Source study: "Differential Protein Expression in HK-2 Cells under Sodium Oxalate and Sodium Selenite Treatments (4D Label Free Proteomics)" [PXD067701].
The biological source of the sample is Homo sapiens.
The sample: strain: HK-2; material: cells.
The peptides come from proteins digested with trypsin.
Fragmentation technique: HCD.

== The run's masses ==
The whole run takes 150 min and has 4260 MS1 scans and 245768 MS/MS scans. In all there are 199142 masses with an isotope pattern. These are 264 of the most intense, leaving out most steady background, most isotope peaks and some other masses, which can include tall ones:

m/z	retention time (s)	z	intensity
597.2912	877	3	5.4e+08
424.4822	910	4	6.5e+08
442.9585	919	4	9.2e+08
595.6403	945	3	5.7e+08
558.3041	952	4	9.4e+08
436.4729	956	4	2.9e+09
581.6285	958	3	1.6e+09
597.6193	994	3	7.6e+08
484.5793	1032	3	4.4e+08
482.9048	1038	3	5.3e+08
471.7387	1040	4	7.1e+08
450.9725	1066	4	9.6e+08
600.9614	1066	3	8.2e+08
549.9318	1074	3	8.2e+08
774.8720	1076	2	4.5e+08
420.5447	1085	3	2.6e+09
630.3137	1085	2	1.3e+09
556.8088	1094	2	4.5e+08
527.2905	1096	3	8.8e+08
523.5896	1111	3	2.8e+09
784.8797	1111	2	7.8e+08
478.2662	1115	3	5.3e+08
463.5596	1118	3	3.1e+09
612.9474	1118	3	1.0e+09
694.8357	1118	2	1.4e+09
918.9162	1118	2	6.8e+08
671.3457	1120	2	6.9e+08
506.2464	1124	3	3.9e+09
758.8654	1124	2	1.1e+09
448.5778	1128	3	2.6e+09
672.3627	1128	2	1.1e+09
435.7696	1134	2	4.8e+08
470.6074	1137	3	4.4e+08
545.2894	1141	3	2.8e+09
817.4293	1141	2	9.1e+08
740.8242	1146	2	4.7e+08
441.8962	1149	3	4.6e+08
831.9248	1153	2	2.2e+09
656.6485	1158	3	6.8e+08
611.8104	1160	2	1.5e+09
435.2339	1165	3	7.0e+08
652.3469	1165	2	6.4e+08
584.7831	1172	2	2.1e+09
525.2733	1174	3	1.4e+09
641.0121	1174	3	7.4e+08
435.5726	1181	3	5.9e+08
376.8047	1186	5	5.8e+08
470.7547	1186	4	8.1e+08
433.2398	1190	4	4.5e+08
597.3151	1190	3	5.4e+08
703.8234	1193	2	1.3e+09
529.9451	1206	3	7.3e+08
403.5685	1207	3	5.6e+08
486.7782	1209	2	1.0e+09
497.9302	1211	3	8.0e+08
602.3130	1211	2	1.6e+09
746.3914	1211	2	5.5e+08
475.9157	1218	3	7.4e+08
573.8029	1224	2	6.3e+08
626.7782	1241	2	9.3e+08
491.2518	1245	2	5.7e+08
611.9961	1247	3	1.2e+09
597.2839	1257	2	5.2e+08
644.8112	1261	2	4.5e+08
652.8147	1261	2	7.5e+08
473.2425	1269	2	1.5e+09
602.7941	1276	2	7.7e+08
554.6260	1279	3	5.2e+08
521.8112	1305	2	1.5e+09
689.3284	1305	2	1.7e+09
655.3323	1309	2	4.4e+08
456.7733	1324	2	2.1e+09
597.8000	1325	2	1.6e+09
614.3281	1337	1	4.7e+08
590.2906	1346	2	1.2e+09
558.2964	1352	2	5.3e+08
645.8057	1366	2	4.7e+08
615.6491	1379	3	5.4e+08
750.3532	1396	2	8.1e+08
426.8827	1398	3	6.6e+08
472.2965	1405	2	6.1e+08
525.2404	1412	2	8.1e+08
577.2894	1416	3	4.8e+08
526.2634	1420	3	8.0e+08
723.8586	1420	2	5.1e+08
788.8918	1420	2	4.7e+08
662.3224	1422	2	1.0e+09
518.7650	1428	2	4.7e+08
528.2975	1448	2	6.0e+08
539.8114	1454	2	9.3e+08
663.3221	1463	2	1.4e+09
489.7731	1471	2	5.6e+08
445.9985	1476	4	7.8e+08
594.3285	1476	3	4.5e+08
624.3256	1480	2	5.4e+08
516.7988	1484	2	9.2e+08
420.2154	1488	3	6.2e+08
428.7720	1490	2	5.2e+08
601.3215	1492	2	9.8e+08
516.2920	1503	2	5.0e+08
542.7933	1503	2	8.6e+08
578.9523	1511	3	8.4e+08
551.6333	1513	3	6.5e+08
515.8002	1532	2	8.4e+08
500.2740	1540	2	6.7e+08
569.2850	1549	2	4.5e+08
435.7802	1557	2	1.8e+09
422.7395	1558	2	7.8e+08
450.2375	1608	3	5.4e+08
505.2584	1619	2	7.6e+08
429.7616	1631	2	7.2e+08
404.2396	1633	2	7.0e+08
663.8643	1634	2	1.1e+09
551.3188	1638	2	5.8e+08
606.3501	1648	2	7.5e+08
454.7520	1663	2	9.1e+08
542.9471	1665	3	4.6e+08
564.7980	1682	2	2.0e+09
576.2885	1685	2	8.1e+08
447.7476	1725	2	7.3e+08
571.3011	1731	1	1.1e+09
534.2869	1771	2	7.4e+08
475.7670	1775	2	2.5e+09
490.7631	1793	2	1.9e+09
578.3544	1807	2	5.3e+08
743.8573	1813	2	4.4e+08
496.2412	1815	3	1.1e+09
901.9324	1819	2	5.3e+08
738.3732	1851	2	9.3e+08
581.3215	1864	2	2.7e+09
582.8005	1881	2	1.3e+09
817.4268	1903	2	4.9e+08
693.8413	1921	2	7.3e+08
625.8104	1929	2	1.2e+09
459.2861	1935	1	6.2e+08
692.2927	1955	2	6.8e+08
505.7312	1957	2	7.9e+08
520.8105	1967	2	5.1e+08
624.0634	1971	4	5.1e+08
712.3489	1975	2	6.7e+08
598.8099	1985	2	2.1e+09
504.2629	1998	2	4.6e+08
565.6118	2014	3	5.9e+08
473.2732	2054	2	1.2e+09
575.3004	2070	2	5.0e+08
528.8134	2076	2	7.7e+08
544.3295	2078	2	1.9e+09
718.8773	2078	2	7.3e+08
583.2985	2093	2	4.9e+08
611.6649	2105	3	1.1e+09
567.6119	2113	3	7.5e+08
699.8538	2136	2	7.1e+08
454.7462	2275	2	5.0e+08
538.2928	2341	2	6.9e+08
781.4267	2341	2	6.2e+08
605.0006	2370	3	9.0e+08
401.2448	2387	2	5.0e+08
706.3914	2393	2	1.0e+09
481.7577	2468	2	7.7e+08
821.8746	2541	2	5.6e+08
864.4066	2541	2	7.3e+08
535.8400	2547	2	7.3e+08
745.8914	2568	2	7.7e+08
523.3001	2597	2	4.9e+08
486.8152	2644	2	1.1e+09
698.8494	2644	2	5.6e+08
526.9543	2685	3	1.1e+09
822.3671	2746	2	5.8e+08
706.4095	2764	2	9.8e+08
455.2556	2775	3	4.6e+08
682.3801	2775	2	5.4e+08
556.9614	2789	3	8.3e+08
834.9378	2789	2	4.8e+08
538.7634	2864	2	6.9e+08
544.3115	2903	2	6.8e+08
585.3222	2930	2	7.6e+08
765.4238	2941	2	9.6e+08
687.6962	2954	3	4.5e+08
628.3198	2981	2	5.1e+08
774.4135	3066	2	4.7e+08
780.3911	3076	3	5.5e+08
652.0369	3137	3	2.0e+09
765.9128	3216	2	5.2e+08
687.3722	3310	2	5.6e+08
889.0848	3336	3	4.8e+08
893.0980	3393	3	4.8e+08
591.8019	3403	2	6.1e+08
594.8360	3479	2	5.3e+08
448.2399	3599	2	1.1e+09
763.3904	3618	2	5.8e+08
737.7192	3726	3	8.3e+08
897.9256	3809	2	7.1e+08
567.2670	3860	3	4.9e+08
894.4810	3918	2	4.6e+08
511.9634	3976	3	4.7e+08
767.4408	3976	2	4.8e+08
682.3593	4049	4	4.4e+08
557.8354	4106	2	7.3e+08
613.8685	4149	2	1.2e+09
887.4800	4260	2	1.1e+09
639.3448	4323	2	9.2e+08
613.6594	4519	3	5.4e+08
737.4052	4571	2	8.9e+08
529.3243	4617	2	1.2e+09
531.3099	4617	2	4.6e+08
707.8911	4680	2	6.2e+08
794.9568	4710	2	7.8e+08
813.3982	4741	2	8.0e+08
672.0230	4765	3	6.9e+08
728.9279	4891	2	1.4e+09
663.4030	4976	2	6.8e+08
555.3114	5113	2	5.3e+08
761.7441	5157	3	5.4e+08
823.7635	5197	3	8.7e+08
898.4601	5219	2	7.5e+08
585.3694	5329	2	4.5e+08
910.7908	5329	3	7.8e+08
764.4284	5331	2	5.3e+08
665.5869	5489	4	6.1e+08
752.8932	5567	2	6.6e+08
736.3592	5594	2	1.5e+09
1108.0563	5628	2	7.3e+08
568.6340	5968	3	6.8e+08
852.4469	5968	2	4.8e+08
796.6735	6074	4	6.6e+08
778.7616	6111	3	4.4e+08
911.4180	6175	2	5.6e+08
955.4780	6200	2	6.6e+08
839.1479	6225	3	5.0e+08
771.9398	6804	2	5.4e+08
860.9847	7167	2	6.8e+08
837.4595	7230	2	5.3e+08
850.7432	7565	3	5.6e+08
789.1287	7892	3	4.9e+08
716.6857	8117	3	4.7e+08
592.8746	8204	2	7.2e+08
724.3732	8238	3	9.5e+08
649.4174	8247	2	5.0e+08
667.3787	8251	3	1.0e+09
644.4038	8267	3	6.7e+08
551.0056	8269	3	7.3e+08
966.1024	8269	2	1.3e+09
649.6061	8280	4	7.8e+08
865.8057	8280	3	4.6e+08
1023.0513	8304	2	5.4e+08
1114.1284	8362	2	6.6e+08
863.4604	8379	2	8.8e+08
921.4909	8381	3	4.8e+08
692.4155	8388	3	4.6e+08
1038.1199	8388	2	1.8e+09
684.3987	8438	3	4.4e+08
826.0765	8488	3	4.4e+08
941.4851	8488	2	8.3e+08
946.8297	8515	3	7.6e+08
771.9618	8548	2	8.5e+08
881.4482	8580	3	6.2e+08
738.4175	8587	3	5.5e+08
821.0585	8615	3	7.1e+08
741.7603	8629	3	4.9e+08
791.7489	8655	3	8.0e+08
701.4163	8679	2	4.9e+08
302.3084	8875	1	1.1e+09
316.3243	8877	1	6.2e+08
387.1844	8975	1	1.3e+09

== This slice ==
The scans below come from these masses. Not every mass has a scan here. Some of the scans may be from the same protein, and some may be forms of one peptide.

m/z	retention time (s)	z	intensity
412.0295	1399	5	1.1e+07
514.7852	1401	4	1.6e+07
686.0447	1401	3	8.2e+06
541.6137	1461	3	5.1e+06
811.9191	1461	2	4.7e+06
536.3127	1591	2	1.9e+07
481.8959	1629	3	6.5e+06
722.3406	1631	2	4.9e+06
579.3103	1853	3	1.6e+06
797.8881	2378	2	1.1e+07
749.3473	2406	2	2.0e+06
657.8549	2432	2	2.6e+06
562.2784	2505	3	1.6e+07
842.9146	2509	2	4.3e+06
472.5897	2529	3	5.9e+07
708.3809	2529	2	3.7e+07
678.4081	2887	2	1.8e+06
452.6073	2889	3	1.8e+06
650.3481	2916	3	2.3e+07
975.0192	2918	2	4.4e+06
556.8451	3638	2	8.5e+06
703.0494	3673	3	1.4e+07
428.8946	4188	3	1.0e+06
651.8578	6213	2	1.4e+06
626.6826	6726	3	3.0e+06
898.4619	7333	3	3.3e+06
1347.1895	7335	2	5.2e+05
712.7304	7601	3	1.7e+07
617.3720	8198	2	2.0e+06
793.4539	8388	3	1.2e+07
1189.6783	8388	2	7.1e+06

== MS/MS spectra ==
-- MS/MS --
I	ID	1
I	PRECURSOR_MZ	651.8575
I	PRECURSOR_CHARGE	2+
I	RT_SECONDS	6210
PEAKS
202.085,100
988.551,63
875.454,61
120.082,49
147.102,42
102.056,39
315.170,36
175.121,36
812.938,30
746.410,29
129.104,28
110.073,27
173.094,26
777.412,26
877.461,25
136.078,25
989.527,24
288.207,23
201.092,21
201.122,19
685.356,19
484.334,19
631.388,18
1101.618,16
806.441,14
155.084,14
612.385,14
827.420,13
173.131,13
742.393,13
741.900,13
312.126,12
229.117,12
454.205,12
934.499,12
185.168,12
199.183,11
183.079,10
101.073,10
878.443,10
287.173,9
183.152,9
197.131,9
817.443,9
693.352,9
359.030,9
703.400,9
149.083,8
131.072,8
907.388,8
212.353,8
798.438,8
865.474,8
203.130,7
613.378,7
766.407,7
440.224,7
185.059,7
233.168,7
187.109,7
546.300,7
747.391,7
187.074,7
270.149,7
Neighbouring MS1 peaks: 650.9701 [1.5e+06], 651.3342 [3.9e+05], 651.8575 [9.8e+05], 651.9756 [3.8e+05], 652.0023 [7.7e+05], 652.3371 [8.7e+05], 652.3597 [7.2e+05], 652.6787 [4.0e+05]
Best candidate: SNILEDLETLR [99%]
From: Coatomer subunit delta (ARCN1, P48444)
Assigned peaks:
- 175.12: y1
- 288.21: y2
- 631.39: y5
- 746.41: y6
- 875.45: y7
- 988.55: y8
- 1101.62: y9
- 202.09: b2
- 315.17: b3
- 613.38: y5-H2O
- 185.06: b2-NH3
- 287.17: a3
- 102.06: immonium E

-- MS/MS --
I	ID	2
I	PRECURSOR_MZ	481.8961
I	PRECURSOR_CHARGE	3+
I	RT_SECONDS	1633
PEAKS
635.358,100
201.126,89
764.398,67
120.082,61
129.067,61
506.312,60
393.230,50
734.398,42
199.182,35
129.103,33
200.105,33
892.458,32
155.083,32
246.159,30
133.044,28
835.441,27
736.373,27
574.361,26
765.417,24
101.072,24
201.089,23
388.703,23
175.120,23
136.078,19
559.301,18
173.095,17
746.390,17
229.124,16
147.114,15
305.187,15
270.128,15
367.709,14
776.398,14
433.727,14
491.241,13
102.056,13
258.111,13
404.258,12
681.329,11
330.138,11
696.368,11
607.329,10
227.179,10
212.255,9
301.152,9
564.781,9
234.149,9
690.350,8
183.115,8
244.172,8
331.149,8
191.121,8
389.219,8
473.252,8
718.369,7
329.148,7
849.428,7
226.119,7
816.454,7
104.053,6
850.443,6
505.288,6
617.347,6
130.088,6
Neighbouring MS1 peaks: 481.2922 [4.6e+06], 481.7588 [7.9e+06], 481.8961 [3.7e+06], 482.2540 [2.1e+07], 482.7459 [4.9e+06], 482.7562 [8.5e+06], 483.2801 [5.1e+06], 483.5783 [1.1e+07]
Best candidate: EWFDGKDFQGSK [85%]
From: RNA-binding protein EWS (EWSR1, Q01844)
Assigned peaks:
- 147.11: y1
- 234.15: y2
- 681.33: y6
- 433.73: y8++
- 491.24: y9++
- 564.78: y10++
- 129.10: y1-H2O
- 130.09: y1-NH3
- 849.43: y8-NH3
- 102.06: a1
- 101.07: immonium Q
- 120.08: immonium F

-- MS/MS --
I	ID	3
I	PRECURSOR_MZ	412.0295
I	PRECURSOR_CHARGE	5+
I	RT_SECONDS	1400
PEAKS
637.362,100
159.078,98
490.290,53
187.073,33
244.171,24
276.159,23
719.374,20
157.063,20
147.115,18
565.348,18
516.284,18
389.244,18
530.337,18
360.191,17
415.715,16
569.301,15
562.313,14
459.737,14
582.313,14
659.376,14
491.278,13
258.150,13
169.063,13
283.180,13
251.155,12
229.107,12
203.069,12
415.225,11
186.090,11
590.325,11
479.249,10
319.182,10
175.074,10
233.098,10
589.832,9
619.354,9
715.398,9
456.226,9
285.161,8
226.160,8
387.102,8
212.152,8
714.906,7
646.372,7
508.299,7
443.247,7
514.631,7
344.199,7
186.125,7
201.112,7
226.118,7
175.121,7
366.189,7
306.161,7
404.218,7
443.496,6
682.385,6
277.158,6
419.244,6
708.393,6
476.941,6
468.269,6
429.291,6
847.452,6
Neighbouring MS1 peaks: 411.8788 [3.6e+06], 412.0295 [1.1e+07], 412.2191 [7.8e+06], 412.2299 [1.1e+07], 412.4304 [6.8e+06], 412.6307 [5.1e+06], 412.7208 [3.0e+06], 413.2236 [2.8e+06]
Best candidate: TGQPMIHIYLDKETGKPK [99%]
From: RNA-binding protein EWS (EWSR1, Q01844)
Assigned peaks:
- 147.12: y1
- 244.17: y2
- 429.29: y4
- 530.34: y5
- 659.38: y6
- 508.30: y9++
- 589.83: y10++
- 646.37: y11++
- 714.91: y12++
- 476.94: y12+++
- 514.63: y13+++
- 159.08: b2
- 226.16: y2-H2O
- 443.25: y8-NH3++
- 637.36: y11-H2O++
- 569.30: b10-NH3++
- 283.18: int GKP
- 479.25: int PMIH

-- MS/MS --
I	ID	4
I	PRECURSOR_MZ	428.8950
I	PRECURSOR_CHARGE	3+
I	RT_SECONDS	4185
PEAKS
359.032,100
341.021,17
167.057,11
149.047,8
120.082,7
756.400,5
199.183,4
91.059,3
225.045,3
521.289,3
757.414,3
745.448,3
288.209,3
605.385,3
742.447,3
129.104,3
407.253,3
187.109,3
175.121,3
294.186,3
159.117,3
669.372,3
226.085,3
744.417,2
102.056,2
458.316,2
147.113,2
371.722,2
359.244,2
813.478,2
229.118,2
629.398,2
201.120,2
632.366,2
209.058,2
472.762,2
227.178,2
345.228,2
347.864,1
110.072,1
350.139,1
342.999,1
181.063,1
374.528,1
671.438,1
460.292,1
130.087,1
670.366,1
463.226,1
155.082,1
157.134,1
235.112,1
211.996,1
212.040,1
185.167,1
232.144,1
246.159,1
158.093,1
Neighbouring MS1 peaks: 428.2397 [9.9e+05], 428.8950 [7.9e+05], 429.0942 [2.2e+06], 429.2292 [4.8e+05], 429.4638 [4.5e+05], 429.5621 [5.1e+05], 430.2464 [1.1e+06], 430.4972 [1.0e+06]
Best candidate: ENPMAHFLLGR [90%]
From: Regulator of microtubule dynamics protein 3 (RMDN3, Q96TC7)
Assigned peaks:
- 175.12: y1
- 232.14: y2
- 345.23: y3
- 458.32: y4
- 605.39: y5
- 742.45: y6
- 371.72: y6++
- 813.48: y7
- 407.25: y7++
- 472.76: y8++
- 521.29: y9++
- 347.86: y9+++
- 158.09: y1-NH3
- 226.09: b2-H2O
- 102.06: a1
- 110.07: immonium H
- 120.08: immonium F

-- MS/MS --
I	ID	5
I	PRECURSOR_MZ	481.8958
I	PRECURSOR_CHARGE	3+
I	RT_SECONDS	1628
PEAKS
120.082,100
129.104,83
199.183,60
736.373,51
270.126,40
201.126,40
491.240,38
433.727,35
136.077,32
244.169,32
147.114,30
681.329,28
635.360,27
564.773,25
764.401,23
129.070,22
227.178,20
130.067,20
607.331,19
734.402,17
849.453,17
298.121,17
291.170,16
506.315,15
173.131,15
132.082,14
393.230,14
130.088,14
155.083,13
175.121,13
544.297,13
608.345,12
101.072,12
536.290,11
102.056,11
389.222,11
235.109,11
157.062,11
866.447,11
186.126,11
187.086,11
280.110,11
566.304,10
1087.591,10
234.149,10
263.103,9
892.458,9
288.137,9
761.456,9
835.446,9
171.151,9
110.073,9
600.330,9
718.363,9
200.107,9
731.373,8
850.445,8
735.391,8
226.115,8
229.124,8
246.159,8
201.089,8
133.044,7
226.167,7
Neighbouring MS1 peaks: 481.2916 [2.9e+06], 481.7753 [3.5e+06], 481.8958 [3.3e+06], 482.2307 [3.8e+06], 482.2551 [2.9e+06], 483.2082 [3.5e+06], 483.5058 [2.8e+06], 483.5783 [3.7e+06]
The same precursor as scan 2 and at about the same time. The peaks in common include scan 2's y1, y2, y6, y8++, y9++ and y10++.
Best candidate: EWFDGKDFQGSK [99%]
From: RNA-binding protein EWS (EWSR1, Q01844)
Assigned peaks:
- 147.11: y1
- 234.15: y2
- 291.17: y3
- 566.30: y5
- 681.33: y6
- 866.45: y8
- 433.73: y8++
- 491.24: y9++
- 564.77: y10++
- 129.10: y1-H2O
- 130.09: y1-NH3
- 298.12: b2-H2O
- 102.06: a1
- 288.14: a2
- 101.07: immonium Q
- 120.08: immonium F

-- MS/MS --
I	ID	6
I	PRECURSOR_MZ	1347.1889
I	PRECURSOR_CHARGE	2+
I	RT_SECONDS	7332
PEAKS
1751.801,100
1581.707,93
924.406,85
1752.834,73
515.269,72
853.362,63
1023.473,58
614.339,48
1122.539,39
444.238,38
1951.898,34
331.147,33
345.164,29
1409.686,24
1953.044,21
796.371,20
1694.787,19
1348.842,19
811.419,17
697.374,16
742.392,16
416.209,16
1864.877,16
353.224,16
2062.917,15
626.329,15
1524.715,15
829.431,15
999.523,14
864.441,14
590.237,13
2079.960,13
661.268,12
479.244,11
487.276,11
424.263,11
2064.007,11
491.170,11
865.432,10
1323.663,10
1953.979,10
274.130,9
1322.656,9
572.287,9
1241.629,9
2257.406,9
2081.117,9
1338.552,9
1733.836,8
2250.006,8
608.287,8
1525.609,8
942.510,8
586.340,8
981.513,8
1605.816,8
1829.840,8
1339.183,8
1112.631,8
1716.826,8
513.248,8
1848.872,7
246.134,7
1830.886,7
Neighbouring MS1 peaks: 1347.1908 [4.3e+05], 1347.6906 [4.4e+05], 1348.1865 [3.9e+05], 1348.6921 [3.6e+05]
Best candidate: AVC(cam)LAVQSIGIGDSSIVVAGGMENMSK [99%]
From: Acetyl-CoA acetyltransferase, cytosolic (ACAT2, Q9BWD1)
Assigned peaks:
- 608.29: y5
- 853.36: y8
- 924.41: y9
- 1023.47: y10
- 1122.54: y11
- 1322.66: y13
- 1409.69: y14
- 1524.72: y15
- 1581.71: y16
- 1694.79: y17
- 1751.80: y18
- 1864.88: y19
- 331.15: b3
- 444.24: b4
- 515.27: b5
- 614.34: b6
- 742.39: b7
- 829.43: b8
- 942.51: b9
- 999.52: b10
- 1112.63: b11
- 1733.84: y18-H2O
- 811.42: b8-H2O
- 981.51: b10-H2O
- 487.28: a5
- 586.34: a6
- 345.16: int C(cam)LA
- 1323.66: y13 13C

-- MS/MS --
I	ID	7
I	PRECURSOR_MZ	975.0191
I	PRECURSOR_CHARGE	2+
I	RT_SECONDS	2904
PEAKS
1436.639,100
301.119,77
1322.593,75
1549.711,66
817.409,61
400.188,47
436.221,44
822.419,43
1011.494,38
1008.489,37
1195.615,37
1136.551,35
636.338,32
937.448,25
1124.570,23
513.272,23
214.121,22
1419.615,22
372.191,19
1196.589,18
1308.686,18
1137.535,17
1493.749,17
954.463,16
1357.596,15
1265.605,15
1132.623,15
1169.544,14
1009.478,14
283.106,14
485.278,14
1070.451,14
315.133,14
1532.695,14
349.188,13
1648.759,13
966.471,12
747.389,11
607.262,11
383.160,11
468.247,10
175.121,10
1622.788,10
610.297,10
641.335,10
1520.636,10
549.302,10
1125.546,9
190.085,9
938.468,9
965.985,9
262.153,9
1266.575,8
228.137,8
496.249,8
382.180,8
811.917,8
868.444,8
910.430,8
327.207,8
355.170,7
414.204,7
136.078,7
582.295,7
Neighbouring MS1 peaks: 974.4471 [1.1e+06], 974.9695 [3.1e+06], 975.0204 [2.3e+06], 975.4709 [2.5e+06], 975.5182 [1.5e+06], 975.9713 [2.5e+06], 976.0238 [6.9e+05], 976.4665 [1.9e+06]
Best candidate: VNIEGGAIALGHPLGASGC(cam)R [99%]
From: Acetyl-CoA acetyltransferase, cytosolic (ACAT2, Q9BWD1)
Assigned peaks:
- 175.12: y1
- 607.26: y6
- 817.41: y8
- 954.46: y9
- 1011.49: y10
- 1124.57: y11
- 1195.62: y12
- 1308.69: y13
- 1493.75: y16
- 747.39: y16++
- 1622.79: y17
- 811.92: y17++
- 868.44: y18++
- 214.12: b2
- 327.21: b3
- 513.27: b5
- 641.34: b7
- 1132.62: b12
- 937.45: y9-NH3
- 496.25: b5-NH3
- 485.28: a5
- 965.99: precursor-H2O++
- 315.13: int EGGA
- 414.20: int NIEG

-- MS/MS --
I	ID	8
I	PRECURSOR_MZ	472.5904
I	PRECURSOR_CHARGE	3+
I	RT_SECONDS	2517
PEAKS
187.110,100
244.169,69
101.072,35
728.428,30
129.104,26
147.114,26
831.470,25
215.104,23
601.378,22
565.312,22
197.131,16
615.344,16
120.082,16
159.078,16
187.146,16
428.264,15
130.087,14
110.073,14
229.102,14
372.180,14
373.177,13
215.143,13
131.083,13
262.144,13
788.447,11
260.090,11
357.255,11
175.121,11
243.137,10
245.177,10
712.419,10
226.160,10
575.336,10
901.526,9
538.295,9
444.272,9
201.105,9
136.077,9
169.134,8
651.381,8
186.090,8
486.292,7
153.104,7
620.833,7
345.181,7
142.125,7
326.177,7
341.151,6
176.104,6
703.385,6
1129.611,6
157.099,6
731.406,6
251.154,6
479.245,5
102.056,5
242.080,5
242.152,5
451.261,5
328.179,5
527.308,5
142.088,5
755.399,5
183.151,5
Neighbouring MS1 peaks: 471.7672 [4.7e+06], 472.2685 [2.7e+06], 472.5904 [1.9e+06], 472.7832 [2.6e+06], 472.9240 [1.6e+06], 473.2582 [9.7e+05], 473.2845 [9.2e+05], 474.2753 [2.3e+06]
Best candidate: TGQPMIHIYLDK [99%]
From: RNA-binding protein EWS (EWSR1, Q01844)
Assigned peaks:
- 147.11: y1
- 262.14: y2
- 538.30: y4
- 651.38: y5
- 788.45: y6
- 901.53: y7
- 451.26: y7++
- 1129.61: y9
- 565.31: y9++
- 159.08: b2
- 129.10: y1-H2O
- 130.09: y1-NH3
- 620.83: y10-NH3++
- 131.08: a2
- 101.07: immonium Q
- 110.07: immonium H
- 136.08: immonium Y

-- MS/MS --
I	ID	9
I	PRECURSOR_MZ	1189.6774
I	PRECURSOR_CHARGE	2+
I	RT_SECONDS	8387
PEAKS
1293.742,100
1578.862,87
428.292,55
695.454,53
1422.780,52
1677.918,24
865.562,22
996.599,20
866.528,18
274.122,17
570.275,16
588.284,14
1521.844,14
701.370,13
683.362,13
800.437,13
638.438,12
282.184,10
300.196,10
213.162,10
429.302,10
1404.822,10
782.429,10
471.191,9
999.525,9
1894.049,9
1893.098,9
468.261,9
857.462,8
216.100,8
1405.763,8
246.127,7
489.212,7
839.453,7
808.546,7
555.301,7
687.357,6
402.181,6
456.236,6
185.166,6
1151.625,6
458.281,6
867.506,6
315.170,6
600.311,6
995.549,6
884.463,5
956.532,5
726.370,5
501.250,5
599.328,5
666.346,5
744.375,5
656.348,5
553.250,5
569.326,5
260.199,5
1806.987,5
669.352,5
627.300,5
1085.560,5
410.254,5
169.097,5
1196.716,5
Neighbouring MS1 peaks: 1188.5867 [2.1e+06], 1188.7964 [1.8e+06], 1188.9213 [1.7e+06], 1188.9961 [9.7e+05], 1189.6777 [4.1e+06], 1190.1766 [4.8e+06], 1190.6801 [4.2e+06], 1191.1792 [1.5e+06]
Best candidate: IVSWSQVGVEPSIMGIGPIPAIK [99%]
From: Acetyl-CoA acetyltransferase, cytosolic (ACAT2, Q9BWD1)
Assigned peaks:
- 260.20: y2
- 428.29: y4
- 638.44: y6
- 695.45: y7
- 808.55: y8
- 865.56: y9
- 996.60: y10
- 1196.72: y12
- 1893.10: y19
- 213.16: b2
- 300.20: b3
- 701.37: b6
- 800.44: b7
- 857.46: b8
- 956.53: b9
- 1085.56: b10
- 1404.82: y14-H2O
- 1405.76: y14-NH3
- 282.18: b3-H2O
- 468.26: b4-H2O
- 555.30: b5-H2O
- 683.36: b6-H2O
- 782.43: b7-H2O
- 839.45: b8-H2O
- 185.17: a2
- 169.10: int PA
- 216.10: int SQ
- 246.13: int SW-CO
- 274.12: int SW
- 315.17: int SQV
- 402.18: int WSQ
- 489.21: int SWSQ
- 501.25: int WSQV
- 599.33: int PSIMGI

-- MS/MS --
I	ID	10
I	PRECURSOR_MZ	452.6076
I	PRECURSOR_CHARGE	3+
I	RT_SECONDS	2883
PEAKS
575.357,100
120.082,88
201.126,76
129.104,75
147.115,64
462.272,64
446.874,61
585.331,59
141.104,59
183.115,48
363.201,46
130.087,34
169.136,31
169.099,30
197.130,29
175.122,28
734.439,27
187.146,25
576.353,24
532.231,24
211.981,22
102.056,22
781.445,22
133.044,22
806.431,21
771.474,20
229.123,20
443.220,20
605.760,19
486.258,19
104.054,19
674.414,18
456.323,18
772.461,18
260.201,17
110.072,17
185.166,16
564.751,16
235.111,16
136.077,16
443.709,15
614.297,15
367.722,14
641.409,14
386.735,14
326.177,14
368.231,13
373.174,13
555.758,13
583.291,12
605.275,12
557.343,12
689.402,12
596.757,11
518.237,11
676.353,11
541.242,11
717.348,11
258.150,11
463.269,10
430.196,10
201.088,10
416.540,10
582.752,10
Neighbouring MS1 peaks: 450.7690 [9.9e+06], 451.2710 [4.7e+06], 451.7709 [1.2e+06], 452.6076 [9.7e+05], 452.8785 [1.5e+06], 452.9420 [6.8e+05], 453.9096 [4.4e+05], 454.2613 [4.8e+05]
Best candidate: DKEIVPVLVSTR [99%]
From: Acetyl-CoA acetyltransferase, cytosolic (ACAT2, Q9BWD1)
Assigned peaks:
- 175.12: y1
- 363.20: y3
- 462.27: y4
- 575.36: y5
- 674.41: y6
- 771.47: y7
- 373.17: b3
- 486.26: b4
- 585.33: b5
- 781.45: b7
- 557.34: y5-H2O
- 102.06: immonium E

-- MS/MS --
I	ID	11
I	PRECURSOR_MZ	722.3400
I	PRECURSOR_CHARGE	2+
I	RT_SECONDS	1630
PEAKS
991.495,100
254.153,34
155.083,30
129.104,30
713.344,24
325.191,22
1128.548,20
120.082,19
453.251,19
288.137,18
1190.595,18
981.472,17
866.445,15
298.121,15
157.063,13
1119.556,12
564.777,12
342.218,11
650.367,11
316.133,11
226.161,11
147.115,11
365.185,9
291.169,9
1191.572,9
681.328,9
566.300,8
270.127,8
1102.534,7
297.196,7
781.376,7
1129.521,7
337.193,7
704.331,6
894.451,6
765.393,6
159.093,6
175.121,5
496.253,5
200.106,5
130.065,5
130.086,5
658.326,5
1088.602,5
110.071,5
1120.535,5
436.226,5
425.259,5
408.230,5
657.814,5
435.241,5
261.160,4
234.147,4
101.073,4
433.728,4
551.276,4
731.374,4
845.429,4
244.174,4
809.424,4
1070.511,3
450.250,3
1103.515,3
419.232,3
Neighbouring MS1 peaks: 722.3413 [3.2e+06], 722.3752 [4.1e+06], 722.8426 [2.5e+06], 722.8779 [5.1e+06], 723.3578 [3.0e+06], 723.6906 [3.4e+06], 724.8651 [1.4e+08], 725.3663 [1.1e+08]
The same neutral mass as scan 5, at another charge and at about the same time. The peaks in common include that scan's y1, y2, y3, y5, y6, y8, y8++ and y10++.
Best candidate: EWFDGKDFQGSK [99%]
From: RNA-binding protein EWS (EWSR1, Q01844)
Assigned peaks:
- 147.12: y1
- 234.15: y2
- 291.17: y3
- 419.23: y4
- 566.30: y5
- 681.33: y6
- 809.42: y7
- 866.45: y8
- 433.73: y8++
- 981.47: y9
- 1128.55: y10
- 564.78: y10++
- 657.81: y11++
- 316.13: b2
- 129.10: y1-H2O
- 130.09: y1-NH3
- 298.12: b2-H2O
- 288.14: a2
- 101.07: immonium Q
- 120.08: immonium F
- 159.09: immonium W

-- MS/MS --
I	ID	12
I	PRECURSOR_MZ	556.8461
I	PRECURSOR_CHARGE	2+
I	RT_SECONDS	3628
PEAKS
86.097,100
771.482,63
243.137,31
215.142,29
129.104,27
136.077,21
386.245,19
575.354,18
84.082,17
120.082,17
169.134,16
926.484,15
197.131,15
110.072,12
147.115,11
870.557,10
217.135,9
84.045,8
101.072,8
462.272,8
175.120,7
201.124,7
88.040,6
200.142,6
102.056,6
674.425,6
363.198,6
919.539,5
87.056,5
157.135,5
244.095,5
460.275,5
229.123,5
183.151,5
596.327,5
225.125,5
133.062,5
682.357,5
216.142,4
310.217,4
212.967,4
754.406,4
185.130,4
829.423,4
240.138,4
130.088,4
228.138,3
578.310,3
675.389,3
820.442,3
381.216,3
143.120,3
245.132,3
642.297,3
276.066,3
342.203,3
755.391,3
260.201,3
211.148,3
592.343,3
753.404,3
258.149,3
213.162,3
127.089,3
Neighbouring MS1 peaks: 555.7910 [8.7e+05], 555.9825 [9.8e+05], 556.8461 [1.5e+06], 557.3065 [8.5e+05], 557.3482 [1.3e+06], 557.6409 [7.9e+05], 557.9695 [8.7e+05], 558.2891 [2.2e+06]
Against scan 10, this peptide measures about 243.12 Da lighter. Shared peaks include scan 10's y1, y3, y4, y5, y6 and y7. Moved by the same mass: that scan's b4 to 243.14 (b2 here), b5 to 342.20 (b3 here).
Best candidate: EIVPVLVSTR [99%]
From: Acetyl-CoA acetyltransferase, cytosolic (ACAT2, Q9BWD1)
Assigned peaks:
- 175.12: y1
- 363.20: y3
- 462.27: y4
- 575.35: y5
- 674.43: y6
- 771.48: y7
- 386.25: y7++
- 870.56: y8
- 243.14: b2
- 342.20: b3
- 225.13: b2-H2O
- 102.06: a1
- 215.14: a2
- 169.13: int VP-CO
- 197.13: int VP
- 213.16: int IV
- 310.22: int IVP
- 84.05: immonium E-H2O
- 86.10: immonium L/I

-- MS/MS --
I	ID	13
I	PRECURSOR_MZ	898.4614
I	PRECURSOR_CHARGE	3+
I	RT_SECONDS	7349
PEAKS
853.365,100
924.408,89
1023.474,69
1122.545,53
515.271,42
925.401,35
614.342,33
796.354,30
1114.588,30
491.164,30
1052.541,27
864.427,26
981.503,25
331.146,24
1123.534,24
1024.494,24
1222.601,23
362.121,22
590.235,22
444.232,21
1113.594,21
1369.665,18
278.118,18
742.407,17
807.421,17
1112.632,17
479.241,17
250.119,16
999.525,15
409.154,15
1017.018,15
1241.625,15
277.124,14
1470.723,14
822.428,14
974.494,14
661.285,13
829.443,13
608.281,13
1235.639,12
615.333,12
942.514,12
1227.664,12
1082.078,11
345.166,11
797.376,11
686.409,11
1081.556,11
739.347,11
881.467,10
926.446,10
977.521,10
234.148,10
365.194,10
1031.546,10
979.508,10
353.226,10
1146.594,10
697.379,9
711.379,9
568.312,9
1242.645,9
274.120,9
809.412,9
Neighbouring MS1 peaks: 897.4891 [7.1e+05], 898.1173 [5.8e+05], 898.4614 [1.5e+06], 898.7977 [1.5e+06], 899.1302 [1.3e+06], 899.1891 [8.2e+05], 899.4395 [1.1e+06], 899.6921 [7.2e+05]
Same neutral mass as scan 6, at another charge and at about the same time. The peaks in common include scan 6's b8, b9, b11, y5, y8, y9, y10 and y11.
Best candidate: AVC(cam)LAVQSIGIGDSSIVVAGGMENMSK [99%]
From: Acetyl-CoA acetyltransferase, cytosolic (ACAT2, Q9BWD1)
Assigned peaks:
- 234.15: y2
- 365.19: y3
- 479.24: y4
- 608.28: y5
- 796.35: y7
- 853.37: y8
- 924.41: y9
- 1023.47: y10
- 1122.55: y11
- 1235.64: y12
- 331.15: b3
- 444.23: b4
- 515.27: b5
- 614.34: b6
- 742.41: b7
- 829.44: b8
- 942.51: b9
- 1112.63: b11
- 1081.56: y22-NH3++
- 345.17: int C(cam)LA

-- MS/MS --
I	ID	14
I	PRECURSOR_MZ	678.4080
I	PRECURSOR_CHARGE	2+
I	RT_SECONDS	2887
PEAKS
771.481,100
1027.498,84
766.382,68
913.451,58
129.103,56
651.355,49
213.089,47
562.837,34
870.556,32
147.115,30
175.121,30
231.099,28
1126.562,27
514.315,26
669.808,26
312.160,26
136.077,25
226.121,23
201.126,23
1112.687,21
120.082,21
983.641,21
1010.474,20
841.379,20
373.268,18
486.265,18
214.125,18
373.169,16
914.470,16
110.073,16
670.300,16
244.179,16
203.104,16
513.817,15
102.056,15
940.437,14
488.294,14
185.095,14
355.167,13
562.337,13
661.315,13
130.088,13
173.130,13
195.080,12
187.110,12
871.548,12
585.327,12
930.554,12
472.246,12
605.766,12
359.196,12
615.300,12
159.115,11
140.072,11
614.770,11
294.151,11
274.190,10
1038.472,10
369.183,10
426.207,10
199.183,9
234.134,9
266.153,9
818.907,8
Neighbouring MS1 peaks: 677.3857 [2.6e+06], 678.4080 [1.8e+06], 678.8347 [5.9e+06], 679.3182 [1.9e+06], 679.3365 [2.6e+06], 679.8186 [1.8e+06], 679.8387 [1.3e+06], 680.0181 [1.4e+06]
The same neutral mass as scan 10, at another charge and at about the same time. The peaks in common include that scan's b4, b5, y1 and y7.
Best candidate: DKEIVPVLVSTR [85%]
From: Acetyl-CoA acetyltransferase, cytosolic (ACAT2, Q9BWD1)
Assigned peaks:
- 175.12: y1
- 771.48: y7
- 870.56: y8
- 983.64: y9
- 1112.69: y10
- 486.27: b4
- 585.33: b5
- 226.12: b2-H2O
- 355.17: b3-H2O
- 102.06: immonium E

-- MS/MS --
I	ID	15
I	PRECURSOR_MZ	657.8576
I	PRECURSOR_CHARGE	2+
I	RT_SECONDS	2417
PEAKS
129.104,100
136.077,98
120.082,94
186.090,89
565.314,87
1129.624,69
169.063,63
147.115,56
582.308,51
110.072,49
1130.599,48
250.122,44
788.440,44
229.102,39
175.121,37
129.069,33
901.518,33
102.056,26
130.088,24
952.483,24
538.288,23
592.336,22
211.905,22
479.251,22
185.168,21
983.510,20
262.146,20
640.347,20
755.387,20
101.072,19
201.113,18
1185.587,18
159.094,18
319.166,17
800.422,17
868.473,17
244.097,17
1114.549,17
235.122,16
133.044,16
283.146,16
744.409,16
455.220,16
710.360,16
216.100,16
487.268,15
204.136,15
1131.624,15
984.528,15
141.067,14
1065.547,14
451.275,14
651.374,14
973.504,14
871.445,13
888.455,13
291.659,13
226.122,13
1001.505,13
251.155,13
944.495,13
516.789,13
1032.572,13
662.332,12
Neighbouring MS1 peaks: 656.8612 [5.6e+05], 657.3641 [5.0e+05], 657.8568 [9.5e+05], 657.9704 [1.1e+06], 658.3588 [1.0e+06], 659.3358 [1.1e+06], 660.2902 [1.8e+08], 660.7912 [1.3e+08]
Against scan 8, the neutral mass is about 101.05 Da lighter. Shared peaks include that scan's y1, y2, y4, y5, y6, y7, y9 and y9++.
Best candidate: GQPMIHIYLDK [99%]
From: RNA-binding protein EWS (EWSR1, Q01844)
Assigned peaks:
- 147.12: y1
- 262.15: y2
- 538.29: y4
- 651.37: y5
- 788.44: y6
- 901.52: y7
- 451.28: y7++
- 1032.57: y8
- 516.79: y8++
- 1129.62: y9
- 565.31: y9++
- 186.09: b2
- 283.15: b3
- 129.10: y1-H2O
- 130.09: y1-NH3
- 169.06: b2-NH3
- 479.25: int PMIH
- 592.34: int PMIHI
- 101.07: immonium Q
- 110.07: immonium H
- 136.08: immonium Y

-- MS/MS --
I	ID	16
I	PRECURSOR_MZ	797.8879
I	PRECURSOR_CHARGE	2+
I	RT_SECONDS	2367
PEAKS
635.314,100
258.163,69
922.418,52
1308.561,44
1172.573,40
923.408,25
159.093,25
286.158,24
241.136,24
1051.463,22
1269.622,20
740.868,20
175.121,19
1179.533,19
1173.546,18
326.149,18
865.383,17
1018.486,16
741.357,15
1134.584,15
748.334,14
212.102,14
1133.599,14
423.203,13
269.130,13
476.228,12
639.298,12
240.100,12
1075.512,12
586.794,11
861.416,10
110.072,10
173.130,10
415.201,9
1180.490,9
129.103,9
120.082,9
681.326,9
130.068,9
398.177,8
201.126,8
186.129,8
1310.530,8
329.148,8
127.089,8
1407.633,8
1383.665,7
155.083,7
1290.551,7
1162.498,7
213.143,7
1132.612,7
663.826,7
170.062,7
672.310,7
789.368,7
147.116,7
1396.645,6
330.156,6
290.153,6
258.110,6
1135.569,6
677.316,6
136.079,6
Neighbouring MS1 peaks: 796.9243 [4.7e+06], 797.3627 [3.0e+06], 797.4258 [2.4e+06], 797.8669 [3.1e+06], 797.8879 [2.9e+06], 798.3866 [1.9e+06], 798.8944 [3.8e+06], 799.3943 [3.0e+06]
Best candidate: GGPGGPPGPLMEQMGGR [99%]
From: RNA-binding protein EWS (EWSR1, Q01844)
Assigned peaks:
- 175.12: y1
- 677.32: y6
- 1018.49: y9
- 1075.51: y10
- 1172.57: y11
- 586.79: y11++
- 1269.62: y12
- 635.31: y12++
- 663.83: y13++
- 1383.67: y14
- 740.87: y15++
- 212.10: b3
- 269.13: b4
- 326.15: b5
- 423.20: b6
- 789.37: precursor-NH3++

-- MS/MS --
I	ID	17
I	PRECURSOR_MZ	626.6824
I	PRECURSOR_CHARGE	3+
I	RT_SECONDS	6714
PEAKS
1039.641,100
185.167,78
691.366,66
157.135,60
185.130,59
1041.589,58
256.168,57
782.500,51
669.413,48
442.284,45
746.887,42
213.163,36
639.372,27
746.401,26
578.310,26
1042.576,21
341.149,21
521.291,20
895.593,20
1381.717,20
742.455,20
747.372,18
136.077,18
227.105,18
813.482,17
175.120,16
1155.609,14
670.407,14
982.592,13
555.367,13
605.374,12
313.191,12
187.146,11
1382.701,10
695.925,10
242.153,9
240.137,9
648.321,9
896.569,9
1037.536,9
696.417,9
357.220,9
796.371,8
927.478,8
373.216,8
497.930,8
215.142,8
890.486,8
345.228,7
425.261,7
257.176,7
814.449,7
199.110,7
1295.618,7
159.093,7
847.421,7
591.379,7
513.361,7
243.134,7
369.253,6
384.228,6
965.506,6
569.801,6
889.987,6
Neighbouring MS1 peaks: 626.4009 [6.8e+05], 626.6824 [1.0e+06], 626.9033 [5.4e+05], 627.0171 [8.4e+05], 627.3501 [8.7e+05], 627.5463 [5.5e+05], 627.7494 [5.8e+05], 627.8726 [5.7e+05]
Relative to scan 4, this peptide measures about 593.36 Da heavier. Shared peaks include that scan's y1, y3, y7 and y9++.
Best candidate: AIALQPENPMAHFLLGR [99%]
From: Regulator of microtubule dynamics protein 3 (RMDN3, Q96TC7)
Assigned peaks:
- 175.12: y1
- 345.23: y3
- 813.48: y7
- 521.29: y9++
- 1155.61: y10
- 578.31: y10++
- 1381.72: y12
- 691.37: y12++
- 185.13: b2
- 256.17: b3
- 369.25: b4
- 569.80: y10-NH3++
- 157.14: a2
- 313.19: int ALQ
- 341.15: int PEN

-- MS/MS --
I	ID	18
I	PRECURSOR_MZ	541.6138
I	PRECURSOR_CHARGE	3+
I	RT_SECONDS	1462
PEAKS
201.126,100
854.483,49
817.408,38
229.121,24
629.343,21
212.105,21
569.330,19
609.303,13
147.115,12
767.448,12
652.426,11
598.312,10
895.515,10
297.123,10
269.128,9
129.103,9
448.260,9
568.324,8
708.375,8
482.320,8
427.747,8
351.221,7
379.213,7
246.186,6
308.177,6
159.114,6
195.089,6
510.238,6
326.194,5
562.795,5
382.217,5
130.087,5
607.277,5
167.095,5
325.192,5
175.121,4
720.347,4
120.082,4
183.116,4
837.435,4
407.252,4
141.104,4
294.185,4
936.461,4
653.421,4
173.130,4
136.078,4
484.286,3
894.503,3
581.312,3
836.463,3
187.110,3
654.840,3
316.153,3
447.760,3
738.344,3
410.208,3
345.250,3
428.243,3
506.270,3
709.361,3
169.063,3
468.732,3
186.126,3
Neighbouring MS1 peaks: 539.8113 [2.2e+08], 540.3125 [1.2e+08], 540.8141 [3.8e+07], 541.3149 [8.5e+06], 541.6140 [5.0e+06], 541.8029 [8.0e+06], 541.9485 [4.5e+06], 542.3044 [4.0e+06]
Best candidate: EGGAIALGHPLGASGC(cam)R [85%]
From: Acetyl-CoA acetyltransferase, cytosolic (ACAT2, Q9BWD1)
Assigned peaks:
- 175.12: y1
- 607.28: y6
- 720.35: y7
- 817.41: y8
- 562.80: y11++
- 598.31: y12++
- 654.84: y13++
- 936.46: y9-H2O
- 468.73: y9-H2O++
- 169.06: b2-H2O
- 297.12: b4-H2O
- 410.21: b5-H2O

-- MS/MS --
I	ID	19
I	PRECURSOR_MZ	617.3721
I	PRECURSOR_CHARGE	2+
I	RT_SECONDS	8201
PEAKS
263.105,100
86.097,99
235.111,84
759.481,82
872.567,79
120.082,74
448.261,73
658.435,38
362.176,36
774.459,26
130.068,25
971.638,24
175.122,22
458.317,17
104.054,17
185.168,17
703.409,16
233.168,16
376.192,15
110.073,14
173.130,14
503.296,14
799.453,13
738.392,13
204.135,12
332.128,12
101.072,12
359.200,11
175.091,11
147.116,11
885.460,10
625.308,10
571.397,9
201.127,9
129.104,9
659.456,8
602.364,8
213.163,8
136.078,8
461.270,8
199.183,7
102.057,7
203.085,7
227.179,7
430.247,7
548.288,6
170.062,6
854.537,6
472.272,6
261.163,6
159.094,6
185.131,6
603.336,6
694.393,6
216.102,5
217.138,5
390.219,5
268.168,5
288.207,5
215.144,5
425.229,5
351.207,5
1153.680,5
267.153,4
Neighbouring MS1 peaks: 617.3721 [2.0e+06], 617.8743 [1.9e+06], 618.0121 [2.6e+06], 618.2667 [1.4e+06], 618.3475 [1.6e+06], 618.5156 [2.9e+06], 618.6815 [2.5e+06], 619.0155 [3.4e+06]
Best candidate: DFVLTSLVALR [99%]
From: Regulator of microtubule dynamics protein 3 (RMDN3, Q96TC7)
Assigned peaks:
- 175.12: y1
- 288.21: y2
- 458.32: y4
- 571.40: y5
- 658.44: y6
- 759.48: y7
- 872.57: y8
- 971.64: y9
- 263.11: b2
- 362.18: b3
- 235.11: a2
- 173.13: int SL-CO
- 185.13: int AL
- 185.17: int VL-CO
- 201.13: int SL
- 213.16: int VL
- 215.14: int LT
- 86.10: immonium L/I
- 120.08: immonium F

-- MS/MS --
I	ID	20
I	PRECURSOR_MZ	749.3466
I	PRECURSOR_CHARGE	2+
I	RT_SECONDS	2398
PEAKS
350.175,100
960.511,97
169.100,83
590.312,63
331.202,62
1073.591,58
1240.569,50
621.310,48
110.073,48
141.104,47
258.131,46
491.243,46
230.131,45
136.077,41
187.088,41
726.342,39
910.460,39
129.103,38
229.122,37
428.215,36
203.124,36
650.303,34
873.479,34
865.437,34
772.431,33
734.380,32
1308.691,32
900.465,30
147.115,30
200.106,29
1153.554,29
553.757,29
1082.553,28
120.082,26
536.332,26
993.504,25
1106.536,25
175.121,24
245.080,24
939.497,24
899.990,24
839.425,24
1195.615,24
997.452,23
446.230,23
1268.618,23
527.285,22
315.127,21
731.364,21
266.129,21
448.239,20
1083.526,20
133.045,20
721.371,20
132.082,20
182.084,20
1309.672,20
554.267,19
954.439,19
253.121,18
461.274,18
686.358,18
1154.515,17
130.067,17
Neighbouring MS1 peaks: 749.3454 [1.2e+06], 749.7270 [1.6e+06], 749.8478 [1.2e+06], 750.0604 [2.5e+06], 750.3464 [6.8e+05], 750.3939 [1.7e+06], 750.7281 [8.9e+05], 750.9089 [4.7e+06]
Best candidate: AWSC(cam)QMIC(cam)GSGLK [90%]
From: Acetyl-CoA acetyltransferase, cytosolic (ACAT2, Q9BWD1)
Assigned peaks:
- 147.12: y1
- 461.27: y5
- 621.31: y6
- 734.38: y7
- 865.44: y8
- 993.50: y9
- 1153.55: y10
- 1240.57: y11
- 258.13: b2
- 129.10: y1-H2O
- 230.13: a2
- 133.05: immonium C(cam)

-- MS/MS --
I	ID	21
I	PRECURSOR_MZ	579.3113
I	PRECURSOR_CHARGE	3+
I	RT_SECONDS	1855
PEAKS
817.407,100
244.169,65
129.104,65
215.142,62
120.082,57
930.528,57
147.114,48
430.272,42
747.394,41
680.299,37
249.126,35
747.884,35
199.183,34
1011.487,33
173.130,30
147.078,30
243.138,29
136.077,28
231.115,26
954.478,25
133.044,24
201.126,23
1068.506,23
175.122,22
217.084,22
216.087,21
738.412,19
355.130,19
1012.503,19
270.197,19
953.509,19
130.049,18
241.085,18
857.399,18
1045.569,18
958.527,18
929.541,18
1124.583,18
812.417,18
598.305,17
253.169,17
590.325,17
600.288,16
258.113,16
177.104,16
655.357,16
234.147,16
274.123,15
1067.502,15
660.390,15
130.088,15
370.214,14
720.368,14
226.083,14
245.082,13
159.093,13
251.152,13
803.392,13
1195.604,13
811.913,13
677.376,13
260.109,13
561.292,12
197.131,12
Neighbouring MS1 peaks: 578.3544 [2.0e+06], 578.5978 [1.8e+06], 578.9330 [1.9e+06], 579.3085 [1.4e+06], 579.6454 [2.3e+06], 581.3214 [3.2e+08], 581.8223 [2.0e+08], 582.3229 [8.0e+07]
Compared with scan 18, the neutral mass is about 113.09 Da heavier. Shared peaks include that scan's y1, y8 and y12++. Shifted by that mass: that scan's y6 to 720.37 (y7 here).
Best candidate: IEGGAIALGHPLGASGC(cam)R [85%]
From: Acetyl-CoA acetyltransferase, cytosolic (ACAT2, Q9BWD1)
Assigned peaks:
- 175.12: y1
- 720.37: y7
- 817.41: y8
- 954.48: y9
- 1011.49: y10
- 1124.58: y11
- 1195.60: y12
- 598.31: y12++
- 747.39: y16++
- 811.91: y17++
- 243.14: b2
- 803.39: y17-NH3++
- 215.14: a2
- 133.04: immonium C(cam)
- 812.42: y17++ 13C

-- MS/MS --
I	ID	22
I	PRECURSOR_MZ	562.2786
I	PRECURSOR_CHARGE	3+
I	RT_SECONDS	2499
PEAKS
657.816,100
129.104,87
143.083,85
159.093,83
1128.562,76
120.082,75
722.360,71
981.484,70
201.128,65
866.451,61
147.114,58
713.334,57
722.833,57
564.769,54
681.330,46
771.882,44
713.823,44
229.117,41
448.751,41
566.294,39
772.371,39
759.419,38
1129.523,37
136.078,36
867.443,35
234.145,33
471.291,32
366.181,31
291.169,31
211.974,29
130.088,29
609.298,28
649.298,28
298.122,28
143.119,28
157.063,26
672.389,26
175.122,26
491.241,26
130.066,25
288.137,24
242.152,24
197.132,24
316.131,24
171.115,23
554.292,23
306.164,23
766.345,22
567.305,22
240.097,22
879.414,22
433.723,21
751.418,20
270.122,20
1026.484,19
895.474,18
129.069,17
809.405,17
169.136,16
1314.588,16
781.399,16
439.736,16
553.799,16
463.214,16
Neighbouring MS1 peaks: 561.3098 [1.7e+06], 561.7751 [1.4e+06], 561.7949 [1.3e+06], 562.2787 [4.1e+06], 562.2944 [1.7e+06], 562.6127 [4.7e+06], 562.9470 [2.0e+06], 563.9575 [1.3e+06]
Against scan 2, the neutral mass is about 241.15 Da heavier. The peaks in common include that scan's y1, y2, y6, y8++, y9++ and y10++.
Best candidate: AAVEWFDGKDFQGSK [99%]
From: RNA-binding protein EWS (EWSR1, Q01844)
Assigned peaks:
- 147.11: y1
- 234.15: y2
- 291.17: y3
- 566.29: y5
- 681.33: y6
- 809.41: y7
- 866.45: y8
- 433.72: y8++
- 981.48: y9
- 491.24: y9++
- 1128.56: y10
- 564.77: y10++
- 1314.59: y11
- 657.82: y11++
- 771.88: y13++
- 143.08: b2
- 242.15: b3
- 129.10: y1-H2O
- 130.09: y1-NH3
- 649.30: y11-NH3++
- 713.33: y12-H2O++
- 713.82: y12-NH3++
- 120.08: immonium F
- 159.09: immonium W

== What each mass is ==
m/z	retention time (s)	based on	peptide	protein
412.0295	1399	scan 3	TGQPMIHIYLDKETGKPK	EWSR1
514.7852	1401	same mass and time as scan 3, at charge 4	TGQPMIHIYLDKETGKPK	EWSR1
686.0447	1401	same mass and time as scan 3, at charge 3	TGQPMIHIYLDKETGKPK	EWSR1
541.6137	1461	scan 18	EGGAIALGHPLGASGC(cam)R	ACAT2
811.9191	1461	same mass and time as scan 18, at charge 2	EGGAIALGHPLGASGC(cam)R	ACAT2
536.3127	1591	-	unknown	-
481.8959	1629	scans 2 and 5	EWFDGKDFQGSK	EWSR1
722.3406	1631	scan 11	EWFDGKDFQGSK	EWSR1
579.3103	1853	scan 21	IEGGAIALGHPLGASGC(cam)R	ACAT2
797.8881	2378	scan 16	GGPGGPPGPLMEQMGGR	EWSR1
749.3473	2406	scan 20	AWSC(cam)QMIC(cam)GSGLK	ACAT2
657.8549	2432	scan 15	GQPMIHIYLDK	EWSR1
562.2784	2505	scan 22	AAVEWFDGKDFQGSK	EWSR1
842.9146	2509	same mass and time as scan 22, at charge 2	AAVEWFDGKDFQGSK	EWSR1
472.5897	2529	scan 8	TGQPMIHIYLDK	EWSR1
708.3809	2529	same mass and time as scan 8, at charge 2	TGQPMIHIYLDK	EWSR1
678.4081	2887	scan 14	DKEIVPVLVSTR	ACAT2
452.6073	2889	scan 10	DKEIVPVLVSTR	ACAT2
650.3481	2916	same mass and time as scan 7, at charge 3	VNIEGGAIALGHPLGASGC(cam)R	ACAT2
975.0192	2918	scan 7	VNIEGGAIALGHPLGASGC(cam)R	ACAT2
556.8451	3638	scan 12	EIVPVLVSTR	ACAT2
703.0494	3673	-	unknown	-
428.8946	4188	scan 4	ENPMAHFLLGR	RMDN3
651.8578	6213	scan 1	SNILEDLETLR	ARCN1
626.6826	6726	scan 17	AIALQPENPMAHFLLGR	RMDN3
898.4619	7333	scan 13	AVC(cam)LAVQSIGIGDSSIVVAGGMENMSK	ACAT2
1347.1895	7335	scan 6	AVC(cam)LAVQSIGIGDSSIVVAGGMENMSK	ACAT2
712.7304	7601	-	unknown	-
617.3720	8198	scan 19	DFVLTSLVALR	RMDN3
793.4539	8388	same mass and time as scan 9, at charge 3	IVSWSQVGVEPSIMGIGPIPAIK	ACAT2
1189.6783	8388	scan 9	IVSWSQVGVEPSIMGIGPIPAIK	ACAT2

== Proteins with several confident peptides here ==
- Scans 2, 3, 5, 8, 11, 15, 16 and 22: 6 peptides of RNA-binding protein EWS (EWSR1, Q01844). These scans cover residues 393-410, 425-439 and 616-632 of its 656 residues.
- Scans 4, 17 and 19: 3 peptides of Regulator of microtubule dynamics protein 3 (RMDN3, Q96TC7). These scans cover residues 95-105 and 355-371 of its 470 residues.
- Scans 6, 7, 9, 10, 12, 13, 14, 18, 20 and 21: 8 peptides of Acetyl-CoA acetyltransferase, cytosolic (ACAT2, Q9BWD1). These scans cover residues 85-124, 199-210, 280-302 and 342-361 of its 397 residues.